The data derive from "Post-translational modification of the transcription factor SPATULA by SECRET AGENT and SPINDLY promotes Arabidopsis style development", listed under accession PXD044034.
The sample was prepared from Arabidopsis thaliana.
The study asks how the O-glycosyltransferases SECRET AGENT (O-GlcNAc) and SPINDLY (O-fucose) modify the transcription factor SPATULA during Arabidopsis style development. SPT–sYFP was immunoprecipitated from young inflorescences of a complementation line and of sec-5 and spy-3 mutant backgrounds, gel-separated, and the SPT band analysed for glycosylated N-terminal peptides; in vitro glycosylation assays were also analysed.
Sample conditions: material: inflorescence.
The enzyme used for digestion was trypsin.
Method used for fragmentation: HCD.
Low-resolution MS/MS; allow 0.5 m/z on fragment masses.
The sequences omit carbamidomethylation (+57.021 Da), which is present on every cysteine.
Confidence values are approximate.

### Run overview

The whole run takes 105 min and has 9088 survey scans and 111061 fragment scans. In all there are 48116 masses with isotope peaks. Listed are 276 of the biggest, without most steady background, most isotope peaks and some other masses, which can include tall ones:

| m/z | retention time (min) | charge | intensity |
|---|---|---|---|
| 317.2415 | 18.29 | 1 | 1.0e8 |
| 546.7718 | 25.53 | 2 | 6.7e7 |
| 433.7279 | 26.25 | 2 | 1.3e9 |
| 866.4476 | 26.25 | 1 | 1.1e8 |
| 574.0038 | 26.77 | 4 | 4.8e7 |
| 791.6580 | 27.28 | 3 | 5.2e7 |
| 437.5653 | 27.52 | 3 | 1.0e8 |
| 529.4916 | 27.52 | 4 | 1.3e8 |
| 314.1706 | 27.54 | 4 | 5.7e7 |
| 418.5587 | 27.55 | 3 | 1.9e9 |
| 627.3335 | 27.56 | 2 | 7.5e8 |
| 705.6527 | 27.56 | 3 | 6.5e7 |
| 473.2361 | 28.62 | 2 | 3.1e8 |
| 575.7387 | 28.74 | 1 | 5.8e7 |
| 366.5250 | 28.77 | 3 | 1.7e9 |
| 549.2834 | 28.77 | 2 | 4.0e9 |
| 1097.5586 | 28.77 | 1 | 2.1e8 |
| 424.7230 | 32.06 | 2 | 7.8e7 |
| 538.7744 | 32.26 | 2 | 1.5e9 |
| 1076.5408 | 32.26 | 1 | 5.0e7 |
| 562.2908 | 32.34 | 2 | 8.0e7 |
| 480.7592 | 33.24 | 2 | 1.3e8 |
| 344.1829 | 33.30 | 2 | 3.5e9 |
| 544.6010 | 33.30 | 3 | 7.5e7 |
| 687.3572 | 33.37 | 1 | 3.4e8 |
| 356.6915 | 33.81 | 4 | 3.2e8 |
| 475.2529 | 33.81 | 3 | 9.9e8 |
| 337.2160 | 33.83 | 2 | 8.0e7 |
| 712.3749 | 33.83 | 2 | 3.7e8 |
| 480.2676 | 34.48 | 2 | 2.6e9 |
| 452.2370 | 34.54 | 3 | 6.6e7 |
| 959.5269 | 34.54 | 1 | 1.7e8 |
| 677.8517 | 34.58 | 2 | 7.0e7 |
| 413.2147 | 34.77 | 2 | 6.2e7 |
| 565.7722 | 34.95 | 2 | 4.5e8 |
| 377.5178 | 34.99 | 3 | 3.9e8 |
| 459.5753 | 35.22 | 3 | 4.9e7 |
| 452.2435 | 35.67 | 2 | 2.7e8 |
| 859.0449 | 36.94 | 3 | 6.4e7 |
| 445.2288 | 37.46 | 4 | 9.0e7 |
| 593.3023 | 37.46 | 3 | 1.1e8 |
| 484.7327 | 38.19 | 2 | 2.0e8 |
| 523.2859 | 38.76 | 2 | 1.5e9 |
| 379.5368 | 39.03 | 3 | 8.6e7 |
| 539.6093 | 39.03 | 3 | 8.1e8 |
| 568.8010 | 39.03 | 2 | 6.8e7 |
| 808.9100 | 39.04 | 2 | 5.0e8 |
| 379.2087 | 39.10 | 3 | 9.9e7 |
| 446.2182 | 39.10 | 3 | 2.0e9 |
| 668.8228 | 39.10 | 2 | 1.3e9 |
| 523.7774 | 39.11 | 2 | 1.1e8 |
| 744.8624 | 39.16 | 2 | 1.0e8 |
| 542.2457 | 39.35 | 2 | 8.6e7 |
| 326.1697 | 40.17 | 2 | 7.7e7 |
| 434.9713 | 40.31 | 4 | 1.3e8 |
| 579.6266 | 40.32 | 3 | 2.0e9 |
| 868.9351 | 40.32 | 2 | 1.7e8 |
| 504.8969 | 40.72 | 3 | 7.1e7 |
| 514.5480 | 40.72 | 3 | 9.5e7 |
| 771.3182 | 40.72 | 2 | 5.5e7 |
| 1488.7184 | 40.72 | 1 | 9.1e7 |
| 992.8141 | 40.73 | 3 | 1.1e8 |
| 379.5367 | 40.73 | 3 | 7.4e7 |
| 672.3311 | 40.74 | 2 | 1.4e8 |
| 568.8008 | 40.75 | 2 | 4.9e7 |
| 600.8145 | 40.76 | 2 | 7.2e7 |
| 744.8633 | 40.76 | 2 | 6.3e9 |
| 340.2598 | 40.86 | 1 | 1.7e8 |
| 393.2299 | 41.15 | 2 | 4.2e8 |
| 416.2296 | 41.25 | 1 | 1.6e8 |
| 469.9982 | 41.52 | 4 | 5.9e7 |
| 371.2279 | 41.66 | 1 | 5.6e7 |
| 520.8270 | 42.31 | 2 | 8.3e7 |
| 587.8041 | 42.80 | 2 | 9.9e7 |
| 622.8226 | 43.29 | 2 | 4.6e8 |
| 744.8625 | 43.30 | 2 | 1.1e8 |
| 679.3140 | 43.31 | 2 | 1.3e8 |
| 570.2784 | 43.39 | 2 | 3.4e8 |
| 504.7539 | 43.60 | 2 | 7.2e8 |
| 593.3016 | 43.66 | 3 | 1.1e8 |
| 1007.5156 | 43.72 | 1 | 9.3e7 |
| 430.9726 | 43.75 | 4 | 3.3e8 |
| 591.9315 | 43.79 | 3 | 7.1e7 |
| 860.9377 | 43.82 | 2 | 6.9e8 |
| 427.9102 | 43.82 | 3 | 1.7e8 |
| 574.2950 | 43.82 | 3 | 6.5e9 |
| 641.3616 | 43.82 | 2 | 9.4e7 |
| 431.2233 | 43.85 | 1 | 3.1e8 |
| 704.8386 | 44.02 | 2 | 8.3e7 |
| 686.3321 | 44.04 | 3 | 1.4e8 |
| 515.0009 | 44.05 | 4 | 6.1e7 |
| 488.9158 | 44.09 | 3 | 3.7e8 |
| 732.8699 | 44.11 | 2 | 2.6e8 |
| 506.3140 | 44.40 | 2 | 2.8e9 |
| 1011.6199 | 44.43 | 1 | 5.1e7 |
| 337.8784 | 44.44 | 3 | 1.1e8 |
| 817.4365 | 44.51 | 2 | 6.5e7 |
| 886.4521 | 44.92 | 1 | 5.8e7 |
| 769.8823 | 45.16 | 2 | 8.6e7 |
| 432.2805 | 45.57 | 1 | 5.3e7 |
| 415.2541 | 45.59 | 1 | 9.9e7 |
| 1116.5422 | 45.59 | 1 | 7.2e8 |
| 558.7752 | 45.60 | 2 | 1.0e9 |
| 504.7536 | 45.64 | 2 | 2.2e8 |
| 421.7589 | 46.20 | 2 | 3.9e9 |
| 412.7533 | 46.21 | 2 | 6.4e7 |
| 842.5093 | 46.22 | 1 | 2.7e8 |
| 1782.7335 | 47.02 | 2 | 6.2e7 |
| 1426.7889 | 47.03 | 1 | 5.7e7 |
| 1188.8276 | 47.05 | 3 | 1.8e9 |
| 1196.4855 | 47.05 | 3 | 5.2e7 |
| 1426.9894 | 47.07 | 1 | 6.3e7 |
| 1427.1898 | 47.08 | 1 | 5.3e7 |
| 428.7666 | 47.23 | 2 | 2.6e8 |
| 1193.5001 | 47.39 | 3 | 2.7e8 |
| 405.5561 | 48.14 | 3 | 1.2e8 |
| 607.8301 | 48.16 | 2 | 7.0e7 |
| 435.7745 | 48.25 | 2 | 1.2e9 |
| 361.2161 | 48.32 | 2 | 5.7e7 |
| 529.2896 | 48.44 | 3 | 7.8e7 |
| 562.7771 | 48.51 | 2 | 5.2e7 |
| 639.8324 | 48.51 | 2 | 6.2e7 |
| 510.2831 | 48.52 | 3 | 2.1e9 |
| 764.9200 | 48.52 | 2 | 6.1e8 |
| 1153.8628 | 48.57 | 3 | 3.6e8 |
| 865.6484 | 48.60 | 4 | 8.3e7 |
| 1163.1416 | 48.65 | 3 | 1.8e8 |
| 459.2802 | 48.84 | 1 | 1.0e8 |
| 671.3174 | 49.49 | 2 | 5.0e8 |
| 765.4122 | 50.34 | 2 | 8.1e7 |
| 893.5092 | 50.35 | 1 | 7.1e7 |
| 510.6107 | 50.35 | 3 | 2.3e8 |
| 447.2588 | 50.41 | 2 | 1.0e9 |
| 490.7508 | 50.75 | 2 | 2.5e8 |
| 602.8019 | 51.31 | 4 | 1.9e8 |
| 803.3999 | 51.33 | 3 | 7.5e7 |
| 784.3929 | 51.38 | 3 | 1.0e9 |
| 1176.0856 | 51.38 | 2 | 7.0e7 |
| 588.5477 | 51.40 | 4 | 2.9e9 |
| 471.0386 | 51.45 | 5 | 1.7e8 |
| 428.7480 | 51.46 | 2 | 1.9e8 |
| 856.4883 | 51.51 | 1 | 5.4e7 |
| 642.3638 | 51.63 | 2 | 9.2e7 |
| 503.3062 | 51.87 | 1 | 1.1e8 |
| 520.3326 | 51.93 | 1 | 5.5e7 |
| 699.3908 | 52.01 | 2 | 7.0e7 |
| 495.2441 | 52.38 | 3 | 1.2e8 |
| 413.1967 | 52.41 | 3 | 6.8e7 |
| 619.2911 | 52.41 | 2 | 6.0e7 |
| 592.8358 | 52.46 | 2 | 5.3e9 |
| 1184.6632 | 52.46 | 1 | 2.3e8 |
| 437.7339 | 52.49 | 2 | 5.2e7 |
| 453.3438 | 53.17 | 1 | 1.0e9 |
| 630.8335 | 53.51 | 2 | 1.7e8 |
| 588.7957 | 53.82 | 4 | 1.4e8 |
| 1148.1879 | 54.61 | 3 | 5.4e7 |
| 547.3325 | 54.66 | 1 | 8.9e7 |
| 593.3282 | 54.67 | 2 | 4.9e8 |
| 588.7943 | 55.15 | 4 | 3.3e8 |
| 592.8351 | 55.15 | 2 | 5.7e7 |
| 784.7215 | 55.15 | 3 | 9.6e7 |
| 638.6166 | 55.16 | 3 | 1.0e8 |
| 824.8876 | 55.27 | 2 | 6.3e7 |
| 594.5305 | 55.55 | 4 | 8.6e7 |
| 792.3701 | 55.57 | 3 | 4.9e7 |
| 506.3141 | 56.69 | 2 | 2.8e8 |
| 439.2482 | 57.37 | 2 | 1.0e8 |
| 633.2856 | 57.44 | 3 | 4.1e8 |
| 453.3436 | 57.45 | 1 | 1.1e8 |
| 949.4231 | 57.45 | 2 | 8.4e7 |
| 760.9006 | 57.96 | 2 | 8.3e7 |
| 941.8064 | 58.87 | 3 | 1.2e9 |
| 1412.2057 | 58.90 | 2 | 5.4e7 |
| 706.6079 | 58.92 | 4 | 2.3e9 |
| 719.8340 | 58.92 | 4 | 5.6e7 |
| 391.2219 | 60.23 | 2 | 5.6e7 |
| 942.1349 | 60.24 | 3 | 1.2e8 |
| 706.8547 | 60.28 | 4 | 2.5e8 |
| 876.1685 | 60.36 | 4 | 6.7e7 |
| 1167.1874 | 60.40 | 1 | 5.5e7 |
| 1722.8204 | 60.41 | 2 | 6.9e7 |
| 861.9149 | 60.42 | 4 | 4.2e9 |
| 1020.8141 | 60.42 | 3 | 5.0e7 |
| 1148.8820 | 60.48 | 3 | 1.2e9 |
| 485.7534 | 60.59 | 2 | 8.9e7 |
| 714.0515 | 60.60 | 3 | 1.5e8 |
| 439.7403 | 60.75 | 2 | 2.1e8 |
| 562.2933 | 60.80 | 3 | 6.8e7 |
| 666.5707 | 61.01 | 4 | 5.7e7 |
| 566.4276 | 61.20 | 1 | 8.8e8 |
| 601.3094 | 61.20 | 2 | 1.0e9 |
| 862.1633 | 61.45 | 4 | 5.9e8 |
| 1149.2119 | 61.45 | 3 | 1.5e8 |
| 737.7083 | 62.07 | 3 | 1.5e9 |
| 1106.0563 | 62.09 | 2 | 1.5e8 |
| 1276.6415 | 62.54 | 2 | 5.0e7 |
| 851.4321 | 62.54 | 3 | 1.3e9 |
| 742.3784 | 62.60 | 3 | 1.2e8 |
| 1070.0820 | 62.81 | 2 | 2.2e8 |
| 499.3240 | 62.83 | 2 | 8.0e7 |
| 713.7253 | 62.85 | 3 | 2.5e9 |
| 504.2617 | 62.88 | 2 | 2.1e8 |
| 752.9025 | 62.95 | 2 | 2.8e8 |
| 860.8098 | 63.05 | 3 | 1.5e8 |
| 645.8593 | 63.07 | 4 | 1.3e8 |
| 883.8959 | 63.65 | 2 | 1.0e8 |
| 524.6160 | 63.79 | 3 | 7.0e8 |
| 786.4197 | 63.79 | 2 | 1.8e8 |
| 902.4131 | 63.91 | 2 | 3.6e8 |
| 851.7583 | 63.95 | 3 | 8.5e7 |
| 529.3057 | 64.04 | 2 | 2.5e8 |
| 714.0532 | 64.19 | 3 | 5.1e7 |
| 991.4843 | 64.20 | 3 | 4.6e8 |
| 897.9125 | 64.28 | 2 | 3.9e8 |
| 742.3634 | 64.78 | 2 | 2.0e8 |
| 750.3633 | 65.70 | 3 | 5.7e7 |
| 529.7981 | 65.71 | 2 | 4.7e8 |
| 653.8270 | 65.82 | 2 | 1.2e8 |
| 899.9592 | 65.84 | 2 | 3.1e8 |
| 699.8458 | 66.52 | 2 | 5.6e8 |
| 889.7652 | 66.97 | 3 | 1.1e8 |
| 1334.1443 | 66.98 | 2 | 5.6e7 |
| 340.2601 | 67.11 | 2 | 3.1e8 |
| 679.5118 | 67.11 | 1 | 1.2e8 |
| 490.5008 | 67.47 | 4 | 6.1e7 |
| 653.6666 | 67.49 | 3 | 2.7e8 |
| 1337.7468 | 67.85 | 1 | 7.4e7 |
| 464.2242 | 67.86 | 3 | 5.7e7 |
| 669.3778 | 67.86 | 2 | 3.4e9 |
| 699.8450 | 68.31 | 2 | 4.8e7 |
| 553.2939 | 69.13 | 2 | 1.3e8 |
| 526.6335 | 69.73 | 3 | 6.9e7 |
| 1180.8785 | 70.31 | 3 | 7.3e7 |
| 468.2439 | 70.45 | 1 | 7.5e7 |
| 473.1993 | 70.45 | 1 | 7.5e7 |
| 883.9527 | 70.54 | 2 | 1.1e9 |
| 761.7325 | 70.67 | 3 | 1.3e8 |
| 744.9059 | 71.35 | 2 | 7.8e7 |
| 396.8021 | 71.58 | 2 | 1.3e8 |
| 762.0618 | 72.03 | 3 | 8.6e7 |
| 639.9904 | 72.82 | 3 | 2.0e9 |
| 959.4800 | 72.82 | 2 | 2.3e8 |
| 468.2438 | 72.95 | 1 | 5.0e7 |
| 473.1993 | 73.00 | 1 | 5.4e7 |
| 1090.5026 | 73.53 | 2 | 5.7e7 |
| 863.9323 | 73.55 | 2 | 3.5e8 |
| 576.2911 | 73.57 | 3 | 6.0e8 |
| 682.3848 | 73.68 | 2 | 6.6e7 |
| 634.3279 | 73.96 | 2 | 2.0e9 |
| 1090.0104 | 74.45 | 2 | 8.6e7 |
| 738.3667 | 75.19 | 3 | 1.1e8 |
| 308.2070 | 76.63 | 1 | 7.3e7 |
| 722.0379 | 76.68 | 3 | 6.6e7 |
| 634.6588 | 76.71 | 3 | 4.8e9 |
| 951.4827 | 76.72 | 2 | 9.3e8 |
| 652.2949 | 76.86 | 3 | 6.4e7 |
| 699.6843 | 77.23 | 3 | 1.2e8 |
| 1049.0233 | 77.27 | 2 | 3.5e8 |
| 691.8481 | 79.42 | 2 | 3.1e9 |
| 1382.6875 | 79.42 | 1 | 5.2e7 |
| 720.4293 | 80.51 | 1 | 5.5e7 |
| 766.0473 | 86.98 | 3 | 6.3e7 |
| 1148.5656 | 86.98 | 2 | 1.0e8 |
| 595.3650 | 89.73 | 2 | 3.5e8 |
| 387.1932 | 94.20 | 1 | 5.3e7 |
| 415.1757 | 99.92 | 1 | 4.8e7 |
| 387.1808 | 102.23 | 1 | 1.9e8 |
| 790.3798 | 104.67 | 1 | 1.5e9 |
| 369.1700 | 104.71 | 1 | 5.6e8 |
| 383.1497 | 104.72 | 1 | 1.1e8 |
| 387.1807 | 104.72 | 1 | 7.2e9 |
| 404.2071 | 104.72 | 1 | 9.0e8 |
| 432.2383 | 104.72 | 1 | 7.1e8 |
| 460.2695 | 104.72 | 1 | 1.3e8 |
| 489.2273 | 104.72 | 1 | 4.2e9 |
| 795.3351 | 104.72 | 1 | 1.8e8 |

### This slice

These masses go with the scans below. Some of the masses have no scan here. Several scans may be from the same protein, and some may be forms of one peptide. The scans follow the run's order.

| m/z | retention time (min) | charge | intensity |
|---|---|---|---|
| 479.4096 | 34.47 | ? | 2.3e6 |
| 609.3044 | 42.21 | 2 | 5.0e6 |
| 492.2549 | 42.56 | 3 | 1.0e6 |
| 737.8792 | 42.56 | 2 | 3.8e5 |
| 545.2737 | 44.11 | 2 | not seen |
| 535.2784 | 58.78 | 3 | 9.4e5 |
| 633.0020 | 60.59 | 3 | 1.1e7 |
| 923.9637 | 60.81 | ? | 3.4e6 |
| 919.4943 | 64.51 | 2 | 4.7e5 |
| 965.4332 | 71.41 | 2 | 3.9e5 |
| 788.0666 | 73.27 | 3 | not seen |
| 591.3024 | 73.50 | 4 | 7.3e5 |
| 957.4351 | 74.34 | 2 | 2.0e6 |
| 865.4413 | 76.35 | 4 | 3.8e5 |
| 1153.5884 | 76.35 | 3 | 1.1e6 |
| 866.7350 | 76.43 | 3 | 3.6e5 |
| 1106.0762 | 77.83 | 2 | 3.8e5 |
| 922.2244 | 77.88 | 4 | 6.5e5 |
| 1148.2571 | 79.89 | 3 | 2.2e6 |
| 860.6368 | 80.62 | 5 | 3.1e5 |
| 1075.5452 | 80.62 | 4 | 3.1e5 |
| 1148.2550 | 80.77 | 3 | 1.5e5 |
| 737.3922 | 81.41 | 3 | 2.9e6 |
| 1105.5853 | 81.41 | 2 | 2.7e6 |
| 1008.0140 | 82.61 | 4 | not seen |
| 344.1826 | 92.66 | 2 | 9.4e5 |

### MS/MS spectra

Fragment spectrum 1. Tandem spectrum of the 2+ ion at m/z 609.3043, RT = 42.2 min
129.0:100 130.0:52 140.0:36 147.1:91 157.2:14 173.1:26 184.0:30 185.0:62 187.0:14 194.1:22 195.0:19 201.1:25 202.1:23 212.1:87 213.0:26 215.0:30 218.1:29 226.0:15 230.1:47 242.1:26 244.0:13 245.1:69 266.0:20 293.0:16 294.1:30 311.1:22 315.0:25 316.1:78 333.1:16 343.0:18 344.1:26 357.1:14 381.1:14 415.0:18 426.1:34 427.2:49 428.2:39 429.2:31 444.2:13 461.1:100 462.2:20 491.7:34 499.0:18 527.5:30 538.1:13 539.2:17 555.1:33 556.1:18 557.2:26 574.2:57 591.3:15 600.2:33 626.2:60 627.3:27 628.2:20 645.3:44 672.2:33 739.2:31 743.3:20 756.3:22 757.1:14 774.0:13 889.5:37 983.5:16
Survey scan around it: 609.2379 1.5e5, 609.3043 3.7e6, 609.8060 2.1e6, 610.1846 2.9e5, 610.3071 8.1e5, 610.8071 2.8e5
Peaks accounted for:
  147.1 y1
  218.1 y2
  333.1 y3
  461.1 y4
  574.2 y5
  645.3 y6
  889.5 y8
  230.1 b2
  444.2 b4
  129.0 y1-H2O
  201.1 y2-NH3
  315.0 y3-H2O
  557.2 y5-NH3
  756.3 y7-H2O
  212.1 b2-H2O
  311.1 b3-H2O
  426.1 b4-H2O
  427.2 b4-NH3
  626.2 b6-H2O
  983.5 b9-NH3
  600.2 precursor-H2O++
  462.2 y4 isotope
  627.3 b6-H2O isotope
Peptide: QTVDEALKDAQ
Probability: 99%

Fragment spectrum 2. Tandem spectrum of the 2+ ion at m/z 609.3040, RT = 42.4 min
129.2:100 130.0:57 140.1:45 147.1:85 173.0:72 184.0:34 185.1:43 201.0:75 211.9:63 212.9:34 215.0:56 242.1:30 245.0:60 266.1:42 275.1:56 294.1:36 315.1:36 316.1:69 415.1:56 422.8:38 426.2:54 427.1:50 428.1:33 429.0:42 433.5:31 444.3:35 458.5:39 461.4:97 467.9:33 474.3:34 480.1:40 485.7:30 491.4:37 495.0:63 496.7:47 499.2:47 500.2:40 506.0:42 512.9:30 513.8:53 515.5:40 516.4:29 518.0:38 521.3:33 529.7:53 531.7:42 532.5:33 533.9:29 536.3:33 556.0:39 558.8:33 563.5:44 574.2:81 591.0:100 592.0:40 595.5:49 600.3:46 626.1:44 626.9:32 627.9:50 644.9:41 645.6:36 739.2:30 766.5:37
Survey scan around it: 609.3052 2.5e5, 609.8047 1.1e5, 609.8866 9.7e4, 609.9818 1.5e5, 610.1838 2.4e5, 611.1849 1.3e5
The same precursor as scan 1 and at about the same time. The peaks in common include scan 1's b4, y1, y4, y5 and y6.
Peaks accounted for:
  147.1 y1
  461.4 y4
  574.2 y5
  645.6 y6
  444.3 b4
  600.3 precursor-H2O++
Peptide: QTVDEALKDAQ
Probability: 99%

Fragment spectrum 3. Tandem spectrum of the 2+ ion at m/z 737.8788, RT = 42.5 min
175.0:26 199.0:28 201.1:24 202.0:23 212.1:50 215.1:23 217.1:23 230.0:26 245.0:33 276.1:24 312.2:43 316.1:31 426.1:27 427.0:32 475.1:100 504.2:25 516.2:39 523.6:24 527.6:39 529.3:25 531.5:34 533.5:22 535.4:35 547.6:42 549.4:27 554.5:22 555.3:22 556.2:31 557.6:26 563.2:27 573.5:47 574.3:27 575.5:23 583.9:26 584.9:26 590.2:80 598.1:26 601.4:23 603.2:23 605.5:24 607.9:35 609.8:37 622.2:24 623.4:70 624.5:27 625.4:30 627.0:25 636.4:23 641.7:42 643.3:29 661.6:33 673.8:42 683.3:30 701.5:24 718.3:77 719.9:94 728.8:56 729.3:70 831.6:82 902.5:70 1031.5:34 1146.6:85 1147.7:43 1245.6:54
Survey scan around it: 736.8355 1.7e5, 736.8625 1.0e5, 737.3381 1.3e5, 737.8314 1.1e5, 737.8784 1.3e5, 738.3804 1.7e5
Against scan 1, this peptide measures about 257.15 Da heavier. Recurring here: that scan's b2. Shifted by that mass: that scan's y2 to 475.1 (y4 here), y3 to 590.2 (y5 here), y4 to 718.3 (y6 here), y5 to 831.6 (y7 here), y6 to 902.5 (y8 here).
Peaks accounted for:
  175.0 y1
  276.1 y2
  475.1 y4
  590.2 y5
  718.3 y6
  831.6 y7
  902.5 y8
  1031.5 y9
  516.2 y9++
  1146.6 y10
  1245.6 y11
  623.4 y11++
  673.8 y12++
  230.0 b2
  212.1 b2-H2O
  426.1 b4-H2O
  555.3 b5-H2O
  556.2 b5-NH3
  728.8 precursor-H2O++
  1147.7 y10 isotope
Peptide: QTVDEALKDAQTR
Probability: 99%

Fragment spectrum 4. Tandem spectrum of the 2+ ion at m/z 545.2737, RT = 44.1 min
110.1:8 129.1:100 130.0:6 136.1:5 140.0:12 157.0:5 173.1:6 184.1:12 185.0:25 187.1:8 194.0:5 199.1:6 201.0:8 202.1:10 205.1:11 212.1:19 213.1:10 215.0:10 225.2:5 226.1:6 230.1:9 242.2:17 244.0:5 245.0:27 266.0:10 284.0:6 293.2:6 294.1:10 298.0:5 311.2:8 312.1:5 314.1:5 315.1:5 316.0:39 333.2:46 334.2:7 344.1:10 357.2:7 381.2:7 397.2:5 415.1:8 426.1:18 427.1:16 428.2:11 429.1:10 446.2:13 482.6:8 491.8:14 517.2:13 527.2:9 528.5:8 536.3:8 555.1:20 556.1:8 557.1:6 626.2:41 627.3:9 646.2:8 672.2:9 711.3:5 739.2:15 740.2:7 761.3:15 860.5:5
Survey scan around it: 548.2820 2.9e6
Relative to scan 2, the neutral mass is about 128.06 Da lighter. Shifted by that mass: scan 2's y4 to 333.2 (y3 here), y5 to 446.2 (y4 here), y6 to 517.2 (y5 here).
Peaks accounted for:
  205.1 y2
  333.2 y3
  446.2 y4
  517.2 y5
  646.2 y6
  761.3 y7
  381.2 y7++
  860.5 y8
  230.1 b2
  187.1 y2-H2O
  316.0 y3-NH3
  212.1 b2-H2O
  311.2 b3-H2O
  426.1 b4-H2O
  555.1 b5-H2O
  626.2 b6-H2O
  739.2 b7-H2O
  202.1 a2
  536.3 precursor-H2O++
Peptide: QTVDEALKDA
Probability: 99%

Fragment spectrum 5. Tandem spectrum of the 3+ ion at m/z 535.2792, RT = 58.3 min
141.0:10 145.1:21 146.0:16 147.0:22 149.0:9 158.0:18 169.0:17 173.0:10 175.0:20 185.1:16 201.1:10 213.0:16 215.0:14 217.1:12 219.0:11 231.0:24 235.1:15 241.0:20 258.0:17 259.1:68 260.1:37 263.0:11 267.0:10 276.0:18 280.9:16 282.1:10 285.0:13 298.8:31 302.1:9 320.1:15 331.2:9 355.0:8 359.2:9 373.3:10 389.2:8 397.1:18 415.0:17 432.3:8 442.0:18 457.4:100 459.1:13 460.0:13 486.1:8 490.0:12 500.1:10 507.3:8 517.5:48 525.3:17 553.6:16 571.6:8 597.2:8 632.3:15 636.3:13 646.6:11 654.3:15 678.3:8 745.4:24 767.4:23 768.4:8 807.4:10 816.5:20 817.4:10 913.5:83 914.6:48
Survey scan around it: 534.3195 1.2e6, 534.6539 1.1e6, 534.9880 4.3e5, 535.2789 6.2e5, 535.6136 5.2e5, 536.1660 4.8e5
Peaks accounted for:
  217.1 y2
  359.2 b3
  517.5 b10++
  331.2 a3
Peptide: NMITGAAQMDGAILVV
Probability: 45%
Not ruled out: TRDQVWYFFGRK with an M+1 precursor (15%)
The fragments do not clearly separate these candidates.

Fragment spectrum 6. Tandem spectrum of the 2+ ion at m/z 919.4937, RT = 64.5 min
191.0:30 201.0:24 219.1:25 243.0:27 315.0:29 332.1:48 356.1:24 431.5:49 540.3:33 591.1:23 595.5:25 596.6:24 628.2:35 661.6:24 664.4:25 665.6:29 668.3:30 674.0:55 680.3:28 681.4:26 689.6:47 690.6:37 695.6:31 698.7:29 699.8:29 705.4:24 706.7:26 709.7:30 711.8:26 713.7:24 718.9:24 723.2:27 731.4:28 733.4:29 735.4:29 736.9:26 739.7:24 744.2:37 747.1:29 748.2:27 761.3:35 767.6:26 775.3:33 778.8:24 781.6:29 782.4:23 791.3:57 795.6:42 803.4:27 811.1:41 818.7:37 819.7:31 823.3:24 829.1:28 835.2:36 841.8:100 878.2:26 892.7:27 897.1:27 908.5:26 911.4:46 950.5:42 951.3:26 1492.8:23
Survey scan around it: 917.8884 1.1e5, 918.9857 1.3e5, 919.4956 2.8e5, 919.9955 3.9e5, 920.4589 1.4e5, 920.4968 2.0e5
Peaks accounted for:
  332.1 y3
  950.5 y9
  219.1 b2
  775.3 b7
  315.0 y3-NH3
  201.0 b2-H2O
  191.0 a2
  951.3 y9 isotope
Peptide: FAQSLNNLGVVYTVQGK
Probability: 75%

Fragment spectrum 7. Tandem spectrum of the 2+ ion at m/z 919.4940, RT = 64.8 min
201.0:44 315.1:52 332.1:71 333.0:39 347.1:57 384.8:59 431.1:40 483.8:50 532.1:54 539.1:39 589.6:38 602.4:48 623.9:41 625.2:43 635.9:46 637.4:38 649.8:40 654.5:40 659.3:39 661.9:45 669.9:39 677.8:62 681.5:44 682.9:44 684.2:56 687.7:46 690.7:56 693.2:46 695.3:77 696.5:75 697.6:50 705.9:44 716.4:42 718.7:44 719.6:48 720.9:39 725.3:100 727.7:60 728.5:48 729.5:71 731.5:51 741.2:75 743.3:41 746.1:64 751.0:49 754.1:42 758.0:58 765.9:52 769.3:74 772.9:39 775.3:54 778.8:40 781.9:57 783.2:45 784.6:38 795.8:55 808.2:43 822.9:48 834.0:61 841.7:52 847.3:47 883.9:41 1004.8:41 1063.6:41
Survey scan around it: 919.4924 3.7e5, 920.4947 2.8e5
Peaks accounted for:
  332.1 y3
  431.1 y4
  695.3 y6
  1063.6 y10
  347.1 b3
  775.3 b7
  201.0 b2-H2O
  532.1 y5 or y10++
Peptide: FAQSLNNLGVVYTVQGK
Probability: 55%

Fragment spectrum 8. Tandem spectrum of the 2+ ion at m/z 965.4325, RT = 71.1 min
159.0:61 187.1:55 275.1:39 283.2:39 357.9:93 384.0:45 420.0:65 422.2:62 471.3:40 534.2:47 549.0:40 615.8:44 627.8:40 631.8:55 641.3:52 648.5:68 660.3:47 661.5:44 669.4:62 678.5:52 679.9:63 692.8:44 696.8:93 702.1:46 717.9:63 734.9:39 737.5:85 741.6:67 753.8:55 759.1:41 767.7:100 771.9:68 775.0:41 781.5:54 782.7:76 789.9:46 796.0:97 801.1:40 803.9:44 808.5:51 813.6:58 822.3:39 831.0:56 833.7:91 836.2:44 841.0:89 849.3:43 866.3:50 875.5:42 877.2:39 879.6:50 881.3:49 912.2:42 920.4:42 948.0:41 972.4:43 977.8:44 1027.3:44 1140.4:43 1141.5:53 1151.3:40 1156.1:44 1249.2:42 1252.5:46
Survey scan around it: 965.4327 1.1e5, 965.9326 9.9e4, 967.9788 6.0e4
Peaks accounted for:
  420.0 y3
  549.0 y4
  841.0 y6
  912.2 y7
  1027.3 y8
  1140.4 y9
  679.9 y11++
  357.9 b4
  1252.5 b12
  159.0 a2
Peptide: DAGNITM[+15.9949]AIDAYEECLK
Probability: 99%

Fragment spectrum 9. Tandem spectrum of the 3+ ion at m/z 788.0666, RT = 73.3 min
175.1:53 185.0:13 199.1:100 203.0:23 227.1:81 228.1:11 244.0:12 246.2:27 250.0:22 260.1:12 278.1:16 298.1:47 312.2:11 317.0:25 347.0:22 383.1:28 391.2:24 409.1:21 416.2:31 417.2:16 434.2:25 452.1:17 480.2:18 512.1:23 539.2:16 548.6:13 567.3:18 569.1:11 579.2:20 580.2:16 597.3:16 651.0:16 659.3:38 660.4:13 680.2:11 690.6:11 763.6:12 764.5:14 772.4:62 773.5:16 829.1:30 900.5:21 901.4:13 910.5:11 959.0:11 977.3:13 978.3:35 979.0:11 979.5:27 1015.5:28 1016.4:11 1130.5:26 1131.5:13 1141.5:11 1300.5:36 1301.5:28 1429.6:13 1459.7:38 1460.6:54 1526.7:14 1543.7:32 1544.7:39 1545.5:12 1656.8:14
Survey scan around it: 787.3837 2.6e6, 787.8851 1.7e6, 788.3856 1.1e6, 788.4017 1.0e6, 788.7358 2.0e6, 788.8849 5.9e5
Peaks accounted for:
  175.1 y1
  312.2 y2
  383.1 y3
  512.1 y4
  659.3 y5
  900.5 y7
  1015.5 y8
  1130.5 y9
  1300.5 y11
  651.0 y11++
  434.2 y11+++
  1429.6 y12
  1543.7 y13
  1656.8 y14
  829.1 y14++
  910.5 y15++
  227.1 b2
  298.1 b3
  1526.7 y13-NH3
  199.1 a2
  772.4 y6 or y13++
  660.4 y5 isotope
  901.4 y7 isotope
  1016.4 y8 isotope
  1131.5 y9 isotope
  1301.5 y11 isotope
Peptide: LLAMNYINEGLDDKLFEAHR
Probability: 99%

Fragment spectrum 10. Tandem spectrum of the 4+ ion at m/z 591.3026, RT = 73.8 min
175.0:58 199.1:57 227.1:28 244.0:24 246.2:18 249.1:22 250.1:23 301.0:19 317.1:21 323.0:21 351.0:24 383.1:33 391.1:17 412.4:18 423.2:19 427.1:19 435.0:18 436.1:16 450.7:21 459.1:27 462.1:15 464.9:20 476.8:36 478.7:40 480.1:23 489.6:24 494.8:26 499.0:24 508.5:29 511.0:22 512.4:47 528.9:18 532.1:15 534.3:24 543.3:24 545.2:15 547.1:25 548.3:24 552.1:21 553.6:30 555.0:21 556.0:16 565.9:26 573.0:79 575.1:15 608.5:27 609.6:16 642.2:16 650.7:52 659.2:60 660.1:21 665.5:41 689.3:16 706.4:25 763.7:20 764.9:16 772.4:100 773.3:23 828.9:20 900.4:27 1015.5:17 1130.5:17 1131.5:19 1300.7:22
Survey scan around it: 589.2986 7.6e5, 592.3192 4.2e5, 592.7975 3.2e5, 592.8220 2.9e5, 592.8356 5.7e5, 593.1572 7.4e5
Same neutral mass as scan 9, at another charge. Shared peaks include that scan's y4, y5, y7, y8, y9, y11, y11++ and y14++.
Peaks accounted for:
  175.0 y1
  383.1 y3
  512.4 y4
  659.2 y5
  772.4 y6
  900.4 y7
  450.7 y7++
  1015.5 y8
  508.5 y8++
  1130.5 y9
  565.9 y9++
  1300.7 y11
  650.7 y11++
  828.9 y14++
  227.1 b2
  543.3 b5
  665.5 b12-H2O++
  199.1 a2
  689.3 b6-NH3 or y17+++
  706.4 b6 or y12-H2O++
  660.1 y5 isotope
  773.3 y6 isotope
Peptide: LLAMNYINEGLDDKLFEAHR
Probability: 99%

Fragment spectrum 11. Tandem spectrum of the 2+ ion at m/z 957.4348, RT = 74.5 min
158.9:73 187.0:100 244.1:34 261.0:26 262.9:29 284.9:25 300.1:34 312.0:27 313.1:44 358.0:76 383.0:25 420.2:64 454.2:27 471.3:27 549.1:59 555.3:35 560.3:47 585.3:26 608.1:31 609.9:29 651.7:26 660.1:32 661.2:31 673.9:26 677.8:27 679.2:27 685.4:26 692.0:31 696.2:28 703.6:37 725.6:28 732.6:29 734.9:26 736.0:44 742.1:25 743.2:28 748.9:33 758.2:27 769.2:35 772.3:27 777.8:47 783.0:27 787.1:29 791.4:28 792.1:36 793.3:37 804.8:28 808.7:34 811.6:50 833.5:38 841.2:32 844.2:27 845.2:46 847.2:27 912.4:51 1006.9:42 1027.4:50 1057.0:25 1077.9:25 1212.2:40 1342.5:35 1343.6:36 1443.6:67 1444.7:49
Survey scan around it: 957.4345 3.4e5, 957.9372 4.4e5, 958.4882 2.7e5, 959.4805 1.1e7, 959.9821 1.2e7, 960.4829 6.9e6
Compared with scan 8, the neutral mass is about 16.00 Da lighter. Shared peaks include scan 8's b4, y3, y4, y6, y7 and y8.
Peaks accounted for:
  420.2 y3
  549.1 y4
  841.2 y6
  912.4 y7
  1027.4 y8
  1342.5 y11
  1443.6 y12
  187.0 b2
  244.1 b3
  358.0 b4
  471.3 b5
  454.2 b5-NH3
  555.3 b6-NH3
  685.4 b7-H2O
  158.9 a2
  1343.6 y11 isotope
  1444.7 y12 isotope
Peptide: DAGNITMAIDAYEECLK
Probability: 99%

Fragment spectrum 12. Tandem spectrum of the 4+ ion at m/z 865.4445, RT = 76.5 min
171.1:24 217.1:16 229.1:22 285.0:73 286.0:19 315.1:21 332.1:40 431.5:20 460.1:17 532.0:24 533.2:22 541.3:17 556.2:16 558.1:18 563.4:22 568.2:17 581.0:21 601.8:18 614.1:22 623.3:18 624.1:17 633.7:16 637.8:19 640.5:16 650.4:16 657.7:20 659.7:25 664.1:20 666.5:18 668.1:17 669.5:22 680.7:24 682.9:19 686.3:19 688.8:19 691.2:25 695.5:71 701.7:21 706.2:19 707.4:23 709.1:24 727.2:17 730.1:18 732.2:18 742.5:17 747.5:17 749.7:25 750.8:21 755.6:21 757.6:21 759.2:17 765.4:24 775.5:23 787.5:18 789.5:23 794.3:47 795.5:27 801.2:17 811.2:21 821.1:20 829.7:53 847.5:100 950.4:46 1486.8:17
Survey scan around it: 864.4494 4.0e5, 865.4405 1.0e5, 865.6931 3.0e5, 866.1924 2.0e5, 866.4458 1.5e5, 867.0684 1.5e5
Peaks accounted for:
  332.1 y3
  695.5 y6
  794.3 y7
  950.4 y9
  171.1 b2
  460.1 b4
  623.3 b5
  315.1 y3-NH3
  795.5 y7 isotope
Peptide: AVECYQM[+15.9949]ALSIKPNFAQSLNNLGVVYTVQGK
Probability: 90%

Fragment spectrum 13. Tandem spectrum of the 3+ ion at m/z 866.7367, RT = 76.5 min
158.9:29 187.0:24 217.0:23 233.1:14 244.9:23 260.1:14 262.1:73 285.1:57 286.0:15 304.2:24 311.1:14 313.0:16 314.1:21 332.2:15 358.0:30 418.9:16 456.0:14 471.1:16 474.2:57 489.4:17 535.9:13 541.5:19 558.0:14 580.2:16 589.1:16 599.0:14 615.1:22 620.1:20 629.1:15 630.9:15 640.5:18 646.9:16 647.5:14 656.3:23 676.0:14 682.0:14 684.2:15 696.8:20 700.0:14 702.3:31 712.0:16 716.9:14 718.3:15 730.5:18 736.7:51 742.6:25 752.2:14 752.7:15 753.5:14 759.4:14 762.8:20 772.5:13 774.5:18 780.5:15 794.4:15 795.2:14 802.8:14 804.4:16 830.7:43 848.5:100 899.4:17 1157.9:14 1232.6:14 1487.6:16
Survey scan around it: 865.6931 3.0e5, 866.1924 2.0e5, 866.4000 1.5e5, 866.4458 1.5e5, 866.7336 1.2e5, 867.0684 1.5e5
Peaks accounted for:
  262.1 y2
  474.2 y4
  589.1 y5
  702.3 y6
  830.7 y7
  1232.6 y10
  762.8 y12++
  187.0 b2
  358.0 b4
  471.1 b5
Peptide: DAGNITMAIDAYEECLKIDPDSR with an M+1 precursor
Probability: 99%

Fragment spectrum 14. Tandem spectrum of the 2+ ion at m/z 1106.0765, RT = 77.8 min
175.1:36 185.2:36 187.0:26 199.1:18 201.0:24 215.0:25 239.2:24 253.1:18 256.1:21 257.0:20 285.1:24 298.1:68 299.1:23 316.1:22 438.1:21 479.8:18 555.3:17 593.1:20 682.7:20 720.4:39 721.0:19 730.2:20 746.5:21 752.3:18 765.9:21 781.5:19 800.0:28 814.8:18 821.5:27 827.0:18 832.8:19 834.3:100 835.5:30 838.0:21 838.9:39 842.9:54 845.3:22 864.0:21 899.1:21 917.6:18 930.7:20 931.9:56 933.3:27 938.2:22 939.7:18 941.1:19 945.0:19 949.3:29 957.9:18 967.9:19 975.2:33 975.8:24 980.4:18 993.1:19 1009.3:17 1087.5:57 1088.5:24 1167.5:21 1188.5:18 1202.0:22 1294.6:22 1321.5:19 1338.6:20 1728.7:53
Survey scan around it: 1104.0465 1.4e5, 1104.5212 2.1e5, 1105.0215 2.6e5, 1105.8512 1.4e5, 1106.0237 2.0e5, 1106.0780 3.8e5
Peaks accounted for:
  175.1 y1
  720.4 y6
  949.3 y8
  1167.5 y10
  765.9 y13++
  1728.7 y15
  185.2 b2
  298.1 b3
Peptide: AILANPTYAEAFNN[+0.9840]LGVLYR
Probability: 60%
Not ruled out: AILANPTYAEAFN[+0.9840]NLGVLYR (20%)
The doubt is over which residue is modified.

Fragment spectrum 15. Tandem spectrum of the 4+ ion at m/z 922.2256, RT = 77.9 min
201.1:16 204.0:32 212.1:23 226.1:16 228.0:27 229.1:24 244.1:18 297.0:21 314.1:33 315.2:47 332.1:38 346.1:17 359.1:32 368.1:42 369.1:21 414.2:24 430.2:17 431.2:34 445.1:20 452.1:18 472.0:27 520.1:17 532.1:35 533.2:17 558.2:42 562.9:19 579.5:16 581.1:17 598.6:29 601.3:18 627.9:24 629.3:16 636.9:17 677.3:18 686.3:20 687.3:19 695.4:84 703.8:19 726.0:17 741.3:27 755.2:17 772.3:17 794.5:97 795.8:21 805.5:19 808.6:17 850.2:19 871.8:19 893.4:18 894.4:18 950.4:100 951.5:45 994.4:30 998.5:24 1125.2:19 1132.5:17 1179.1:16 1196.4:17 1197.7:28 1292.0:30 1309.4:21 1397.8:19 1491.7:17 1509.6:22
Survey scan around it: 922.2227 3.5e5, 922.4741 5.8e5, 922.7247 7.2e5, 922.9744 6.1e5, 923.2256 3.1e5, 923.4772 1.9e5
Against scan 12, this peptide measures about 227.12 Da heavier. The peaks in common include that scan's y3, y6, y7 and y9.
Peaks accounted for:
  204.0 y2
  332.1 y3
  431.2 y4
  532.1 y5
  695.4 y6
  794.5 y7
  893.4 y8
  950.4 y9
  1292.0 y12
  1491.7 y14
  244.1 b2
  315.2 b3
  414.2 b4
  994.4 b8
  1196.4 b10
  1309.4 b11
  1509.6 b13
  755.2 b13++
  998.5 b17++
  314.1 y3-H2O
  677.3 y6-H2O
  226.1 b2-H2O
  297.0 b3-H2O
  686.3 b6-NH3
  1132.5 b20-H2O++
  533.2 y5 isotope
  951.5 y9 isotope
Peptide: DKAVECYQMALSIKPNFAQSLNNLGVVYTVQGK
Probability: 99%

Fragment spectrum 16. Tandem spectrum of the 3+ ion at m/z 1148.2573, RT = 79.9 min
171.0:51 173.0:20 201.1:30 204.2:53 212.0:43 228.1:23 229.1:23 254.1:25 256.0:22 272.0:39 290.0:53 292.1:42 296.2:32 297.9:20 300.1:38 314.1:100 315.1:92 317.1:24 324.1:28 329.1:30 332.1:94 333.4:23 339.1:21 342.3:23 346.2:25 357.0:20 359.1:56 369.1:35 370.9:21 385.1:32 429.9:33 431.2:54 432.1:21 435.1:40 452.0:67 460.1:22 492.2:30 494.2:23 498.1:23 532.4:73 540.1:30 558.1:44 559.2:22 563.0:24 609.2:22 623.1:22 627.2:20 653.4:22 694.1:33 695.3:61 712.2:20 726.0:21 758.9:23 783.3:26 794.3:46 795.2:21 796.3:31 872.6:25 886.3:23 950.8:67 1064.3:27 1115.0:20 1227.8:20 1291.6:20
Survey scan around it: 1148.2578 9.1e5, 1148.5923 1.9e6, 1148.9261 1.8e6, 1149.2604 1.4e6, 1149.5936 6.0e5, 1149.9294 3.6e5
Against scan 12, the neutral mass is about 16.00 Da lighter. Recurring here: that scan's b2, b4, b5, y3, y6 and y7.
Peaks accounted for:
  204.2 y2
  332.1 y3
  431.2 y4
  532.4 y5
  695.3 y6
  794.3 y7
  1291.6 y12
  171.0 b2
  300.1 b3
  460.1 b4
  623.1 b5
  314.1 y3-H2O
  272.0 a3
  432.1 y4 isotope
  795.2 y7 isotope
Peptide: AVECYQMALSIKPNFAQSLNNLGVVYTVQGK
Probability: 90%

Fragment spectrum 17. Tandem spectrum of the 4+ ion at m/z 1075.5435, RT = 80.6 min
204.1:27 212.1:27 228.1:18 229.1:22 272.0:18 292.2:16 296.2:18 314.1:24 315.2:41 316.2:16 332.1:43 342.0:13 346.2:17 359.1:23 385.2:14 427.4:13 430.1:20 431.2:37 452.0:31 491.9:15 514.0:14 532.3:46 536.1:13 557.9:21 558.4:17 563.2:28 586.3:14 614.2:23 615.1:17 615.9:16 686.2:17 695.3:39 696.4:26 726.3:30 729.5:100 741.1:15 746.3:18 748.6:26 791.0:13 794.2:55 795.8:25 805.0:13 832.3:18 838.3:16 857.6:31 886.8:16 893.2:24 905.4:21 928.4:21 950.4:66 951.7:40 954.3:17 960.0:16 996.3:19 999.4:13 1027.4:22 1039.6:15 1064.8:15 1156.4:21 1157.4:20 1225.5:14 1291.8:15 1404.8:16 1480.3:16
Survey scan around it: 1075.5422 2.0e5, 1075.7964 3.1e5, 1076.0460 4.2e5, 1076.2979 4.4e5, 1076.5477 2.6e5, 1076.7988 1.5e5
Against scan 15, this peptide measures about 613.27 Da heavier. Shared peaks include scan 15's y2, y3, y4, y5, y6, y7, y9 and y12. Moved by the same mass: scan 15's b2 to 857.6 (b7 here), b3 to 928.4 (b8 here), b4 to 1027.4 (b9 here).
Peaks accounted for:
  204.1 y2
  332.1 y3
  431.2 y4
  532.3 y5
  695.3 y6
  794.2 y7
  950.4 y9
  1291.8 y12
  746.3 y14++
  272.0 b2
  614.2 b5
  729.5 b6
  857.6 b7
  928.4 b8
  1027.4 b9
  1156.4 b10
  905.4 b15++
  314.1 y3-H2O
  315.2 y3-NH3
  359.1 a3
  999.4 a9
  1404.8 y13 or b24++
Peptide: DRDNLDKAVECYQMALSIKPNFAQSLNNLGVVYTVQGK
Probability: 99%

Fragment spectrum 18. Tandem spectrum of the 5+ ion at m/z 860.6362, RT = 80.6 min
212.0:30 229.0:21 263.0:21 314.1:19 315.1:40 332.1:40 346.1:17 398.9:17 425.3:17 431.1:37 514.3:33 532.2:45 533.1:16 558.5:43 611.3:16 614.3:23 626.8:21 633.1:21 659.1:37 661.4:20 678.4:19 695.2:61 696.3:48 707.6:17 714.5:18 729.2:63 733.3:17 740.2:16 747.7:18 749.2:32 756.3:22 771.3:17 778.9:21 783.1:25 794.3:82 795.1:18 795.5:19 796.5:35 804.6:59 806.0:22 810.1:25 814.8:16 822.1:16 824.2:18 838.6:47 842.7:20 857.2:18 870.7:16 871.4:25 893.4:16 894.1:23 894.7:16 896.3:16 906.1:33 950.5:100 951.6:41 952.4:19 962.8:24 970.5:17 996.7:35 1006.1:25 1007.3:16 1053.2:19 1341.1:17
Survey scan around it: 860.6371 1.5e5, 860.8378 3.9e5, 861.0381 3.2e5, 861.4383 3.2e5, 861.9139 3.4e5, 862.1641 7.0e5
The same neutral mass as scan 17, in a different charge state and at about the same time. Recurring here: scan 17's b5, b6, y3, y4, y5, y6, y7 and y9.
Peaks accounted for:
  332.1 y3
  431.1 y4
  532.2 y5
  695.2 y6
  794.3 y7
  893.4 y8
  950.5 y9
  614.3 b5
  729.2 b6
  514.3 b9++
  659.1 b11++
  740.2 b12++
  804.6 b13++
  1341.1 b23++
  894.1 b23+++
  314.1 y3-H2O
  315.1 y3-NH3
  533.1 y5 isotope
  951.6 y9 isotope
Peptide: DRDNLDKAVECYQMALSIKPNFAQSLNNLGVVYTVQGK
Probability: 90%

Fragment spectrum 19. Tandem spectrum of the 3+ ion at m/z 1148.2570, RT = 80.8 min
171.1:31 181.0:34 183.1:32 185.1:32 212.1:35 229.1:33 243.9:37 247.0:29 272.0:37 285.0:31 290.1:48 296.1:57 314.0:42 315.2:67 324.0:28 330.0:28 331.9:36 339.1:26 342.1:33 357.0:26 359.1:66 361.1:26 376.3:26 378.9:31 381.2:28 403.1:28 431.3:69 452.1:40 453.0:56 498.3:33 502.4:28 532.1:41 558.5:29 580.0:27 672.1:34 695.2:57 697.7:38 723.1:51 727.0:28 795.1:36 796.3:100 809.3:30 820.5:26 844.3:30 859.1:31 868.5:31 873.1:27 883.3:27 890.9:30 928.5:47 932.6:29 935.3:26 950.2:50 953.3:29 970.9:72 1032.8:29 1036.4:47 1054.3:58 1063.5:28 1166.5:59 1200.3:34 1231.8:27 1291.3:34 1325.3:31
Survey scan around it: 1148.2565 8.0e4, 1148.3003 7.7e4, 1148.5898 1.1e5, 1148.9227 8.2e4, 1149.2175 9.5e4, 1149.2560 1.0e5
The same precursor as scan 16. Shared peaks include that scan's b2, y3, y4, y5, y6 and y12.
Peaks accounted for:
  331.9 y3
  431.3 y4
  532.1 y5
  695.2 y6
  950.2 y9
  1063.5 y10
  1291.3 y12
  171.1 b2
  376.3 b6++
  953.3 b8
  697.7 b12++
  1325.3 b24++
  314.0 y3-H2O
  272.0 a3
  935.3 b8-H2O or y26-NH3+++
Peptide: AVECYQMALSIKPNFAQSLNNLGVVYTVQGK
Probability: 90%

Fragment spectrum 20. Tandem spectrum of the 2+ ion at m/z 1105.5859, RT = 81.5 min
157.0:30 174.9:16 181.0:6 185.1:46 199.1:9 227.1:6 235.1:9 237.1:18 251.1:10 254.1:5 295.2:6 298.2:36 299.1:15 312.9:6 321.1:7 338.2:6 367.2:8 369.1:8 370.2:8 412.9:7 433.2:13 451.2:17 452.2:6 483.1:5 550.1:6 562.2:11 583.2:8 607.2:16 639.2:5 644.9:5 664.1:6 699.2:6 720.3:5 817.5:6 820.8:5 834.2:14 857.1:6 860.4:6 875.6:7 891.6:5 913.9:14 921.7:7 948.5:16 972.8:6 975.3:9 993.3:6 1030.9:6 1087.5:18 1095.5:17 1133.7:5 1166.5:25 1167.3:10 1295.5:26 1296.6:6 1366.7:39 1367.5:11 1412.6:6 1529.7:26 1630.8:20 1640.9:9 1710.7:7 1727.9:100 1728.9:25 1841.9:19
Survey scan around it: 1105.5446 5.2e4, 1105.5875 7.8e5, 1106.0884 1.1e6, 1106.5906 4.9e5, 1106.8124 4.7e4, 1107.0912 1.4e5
Peaks accounted for:
  174.9 y1
  338.2 y2
  451.2 y3
  550.1 y4
  607.2 y5
  720.3 y6
  834.2 y7
  948.5 y8
  1095.5 y9
  1166.5 y10
  1295.5 y11
  1366.7 y12
  1529.7 y13
  1630.8 y14
  1727.9 y15
  1841.9 y16
  921.7 y16++
  185.1 b2
  298.2 b3
  369.1 b4
  483.1 b5
  321.1 y2-NH3
  433.2 y3-H2O
  817.5 y7-NH3
  1710.7 y15-NH3
  562.2 b6-H2O
  1087.5 a11
  157.0 a2 or y1-H2O
  452.2 y3 isotope
  1296.6 y11 isotope
  1367.5 y12 isotope
  1728.9 y15 isotope
Peptide: AILANPTYAEAFNNLGVLYR
Probability: 99%

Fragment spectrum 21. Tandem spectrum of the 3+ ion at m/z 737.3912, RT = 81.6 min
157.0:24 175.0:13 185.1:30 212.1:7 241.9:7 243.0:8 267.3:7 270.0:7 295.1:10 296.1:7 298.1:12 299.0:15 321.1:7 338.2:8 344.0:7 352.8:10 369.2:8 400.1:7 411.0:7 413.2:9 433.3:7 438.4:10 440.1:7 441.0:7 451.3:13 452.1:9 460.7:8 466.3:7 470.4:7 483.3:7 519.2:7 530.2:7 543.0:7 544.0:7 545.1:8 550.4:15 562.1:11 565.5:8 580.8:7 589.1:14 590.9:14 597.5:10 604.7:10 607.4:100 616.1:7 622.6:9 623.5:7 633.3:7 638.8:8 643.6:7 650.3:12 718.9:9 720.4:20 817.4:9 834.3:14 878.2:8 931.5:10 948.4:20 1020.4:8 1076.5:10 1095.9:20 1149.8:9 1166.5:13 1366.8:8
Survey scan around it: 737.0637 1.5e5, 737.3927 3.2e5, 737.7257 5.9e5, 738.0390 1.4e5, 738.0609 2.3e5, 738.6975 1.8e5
Same neutral mass as scan 20, at another charge and at about the same time. The peaks in common include that scan's y3, y4, y5, y6, y7, y8, y10 and y12.
Peaks accounted for:
  175.0 y1
  338.2 y2
  451.3 y3
  550.4 y4
  607.4 y5
  720.4 y6
  834.3 y7
  948.4 y8
  1166.5 y10
  1366.8 y12
  185.1 b2
  298.1 b3
  369.2 b4
  483.3 b5
  321.1 y2-NH3
  433.3 y3-H2O
  817.4 y7-NH3
  931.5 y8-NH3
  466.3 b5-NH3
  157.0 a2 or y1-H2O
Peptide: AILANPTYAEAFNNLGVLYR
Probability: 99%

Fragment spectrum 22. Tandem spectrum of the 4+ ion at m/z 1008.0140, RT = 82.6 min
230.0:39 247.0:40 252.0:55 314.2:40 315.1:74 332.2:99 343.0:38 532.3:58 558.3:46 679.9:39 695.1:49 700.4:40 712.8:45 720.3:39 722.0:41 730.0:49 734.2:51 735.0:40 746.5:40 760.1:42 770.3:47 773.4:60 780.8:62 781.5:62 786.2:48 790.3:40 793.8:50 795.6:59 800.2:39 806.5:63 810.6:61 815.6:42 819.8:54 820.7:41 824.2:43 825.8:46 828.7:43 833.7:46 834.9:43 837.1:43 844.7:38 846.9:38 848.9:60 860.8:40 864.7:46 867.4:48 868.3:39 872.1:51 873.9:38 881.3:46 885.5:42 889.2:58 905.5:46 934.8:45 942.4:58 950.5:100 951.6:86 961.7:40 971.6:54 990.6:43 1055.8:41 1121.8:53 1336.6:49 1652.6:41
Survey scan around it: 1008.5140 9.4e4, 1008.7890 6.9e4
Peaks accounted for:
  332.2 y3
  532.3 y5
  950.5 y9
  230.0 b2
  885.5 b8
  1336.6 b11
  990.6 b17++
  314.2 y3-H2O
  867.4 b8-H2O
  315.1 a3
Peptide: DNLDKAVECYQMALSIKPNFAQSLNNLGVVYTVQGK with an M+1 precursor
Probability: 90%

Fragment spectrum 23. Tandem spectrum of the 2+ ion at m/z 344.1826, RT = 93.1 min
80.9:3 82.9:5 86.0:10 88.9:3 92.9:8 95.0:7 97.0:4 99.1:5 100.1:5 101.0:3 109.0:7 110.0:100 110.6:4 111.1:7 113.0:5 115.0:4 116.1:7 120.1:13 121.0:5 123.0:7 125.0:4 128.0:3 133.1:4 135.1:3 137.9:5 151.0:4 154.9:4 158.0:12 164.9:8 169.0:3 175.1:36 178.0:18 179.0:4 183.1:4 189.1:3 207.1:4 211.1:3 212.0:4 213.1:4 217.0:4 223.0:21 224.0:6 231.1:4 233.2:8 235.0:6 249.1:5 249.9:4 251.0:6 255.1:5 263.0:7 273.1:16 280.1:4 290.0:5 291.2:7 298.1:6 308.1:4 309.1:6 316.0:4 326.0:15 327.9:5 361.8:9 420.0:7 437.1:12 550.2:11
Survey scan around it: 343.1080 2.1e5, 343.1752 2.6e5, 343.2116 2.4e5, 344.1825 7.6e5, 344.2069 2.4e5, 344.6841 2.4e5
Peaks accounted for: no assignments
Peptide: unassigned

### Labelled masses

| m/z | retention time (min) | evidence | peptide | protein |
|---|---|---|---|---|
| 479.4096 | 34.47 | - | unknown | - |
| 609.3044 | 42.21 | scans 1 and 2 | QTVDEALKDAQ | malE |
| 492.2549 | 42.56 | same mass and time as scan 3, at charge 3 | QTVDEALKDAQTR | malE |
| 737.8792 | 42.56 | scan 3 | QTVDEALKDAQTR | malE |
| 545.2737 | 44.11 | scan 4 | QTVDEALKDA | malE |
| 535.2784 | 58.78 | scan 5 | NMITGAAQMDGAILVV (only a guess) | TUFA, if the peptide is right |
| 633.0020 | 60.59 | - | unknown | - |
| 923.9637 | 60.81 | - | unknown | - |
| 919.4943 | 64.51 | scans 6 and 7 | FAQSLNNLGVVYTVQGK (uncertain) | SPY, if the peptide is right |
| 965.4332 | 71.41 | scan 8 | DAGNITM[+15.9949]AIDAYEECLK | SPY |
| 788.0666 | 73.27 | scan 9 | LLAMNYINEGLDDKLFEAHR | SPY |
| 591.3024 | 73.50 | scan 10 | LLAMNYINEGLDDKLFEAHR | SPY |
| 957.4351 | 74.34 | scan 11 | DAGNITMAIDAYEECLK | SPY |
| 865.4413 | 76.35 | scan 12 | AVECYQM[+15.9949]ALSIKPNFAQSLNNLGVVYTVQGK | SPY |
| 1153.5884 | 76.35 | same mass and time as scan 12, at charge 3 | AVECYQM[+15.9949]ALSIKPNFAQSLNNLGVVYTVQGK | SPY |
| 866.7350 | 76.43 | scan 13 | DAGNITMAIDAYEECLKIDPDSR with an M+1 precursor | SPY |
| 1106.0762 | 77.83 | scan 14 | AILANPTYAEAFNN[+0.9840]LGVLYR (uncertain) | SPY, if the peptide is right |
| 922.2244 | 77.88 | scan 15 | DKAVECYQMALSIKPNFAQSLNNLGVVYTVQGK | SPY |
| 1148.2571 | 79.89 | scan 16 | AVECYQMALSIKPNFAQSLNNLGVVYTVQGK | SPY |
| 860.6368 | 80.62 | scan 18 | DRDNLDKAVECYQMALSIKPNFAQSLNNLGVVYTVQGK | SPY |
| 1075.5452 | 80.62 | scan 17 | DRDNLDKAVECYQMALSIKPNFAQSLNNLGVVYTVQGK | SPY |
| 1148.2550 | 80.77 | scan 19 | AVECYQMALSIKPNFAQSLNNLGVVYTVQGK | SPY |
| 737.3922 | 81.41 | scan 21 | AILANPTYAEAFNNLGVLYR | SPY |
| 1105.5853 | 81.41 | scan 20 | AILANPTYAEAFNNLGVLYR | SPY |
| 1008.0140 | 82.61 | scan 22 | DNLDKAVECYQMALSIKPNFAQSLNNLGVVYTVQGK with an M+1 precursor | SPY |
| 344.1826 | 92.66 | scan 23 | unknown | - |

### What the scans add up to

- Scans 1, 2, 3 and 4: 3 peptides of Maltose/maltodextrin-binding periplasmic protein (malE, P0AEX9, Escherichia coli). These scans cover residues 381-393 of its 396 residues.
- Scans 8, 9, 10, 11, 12, 13, 15, 16, 17, 18, 19, 20, 21 and 22: 8 peptides of Probable UDP-N-acetylglucosamine--peptide N-acetylglucosaminyltransferase SPINDLY (SPY, Q96301). These scans cover residues 341-378, 389-431 and 438-457 of its 914 residues. Scans 6, 7 and 14 may belong here too.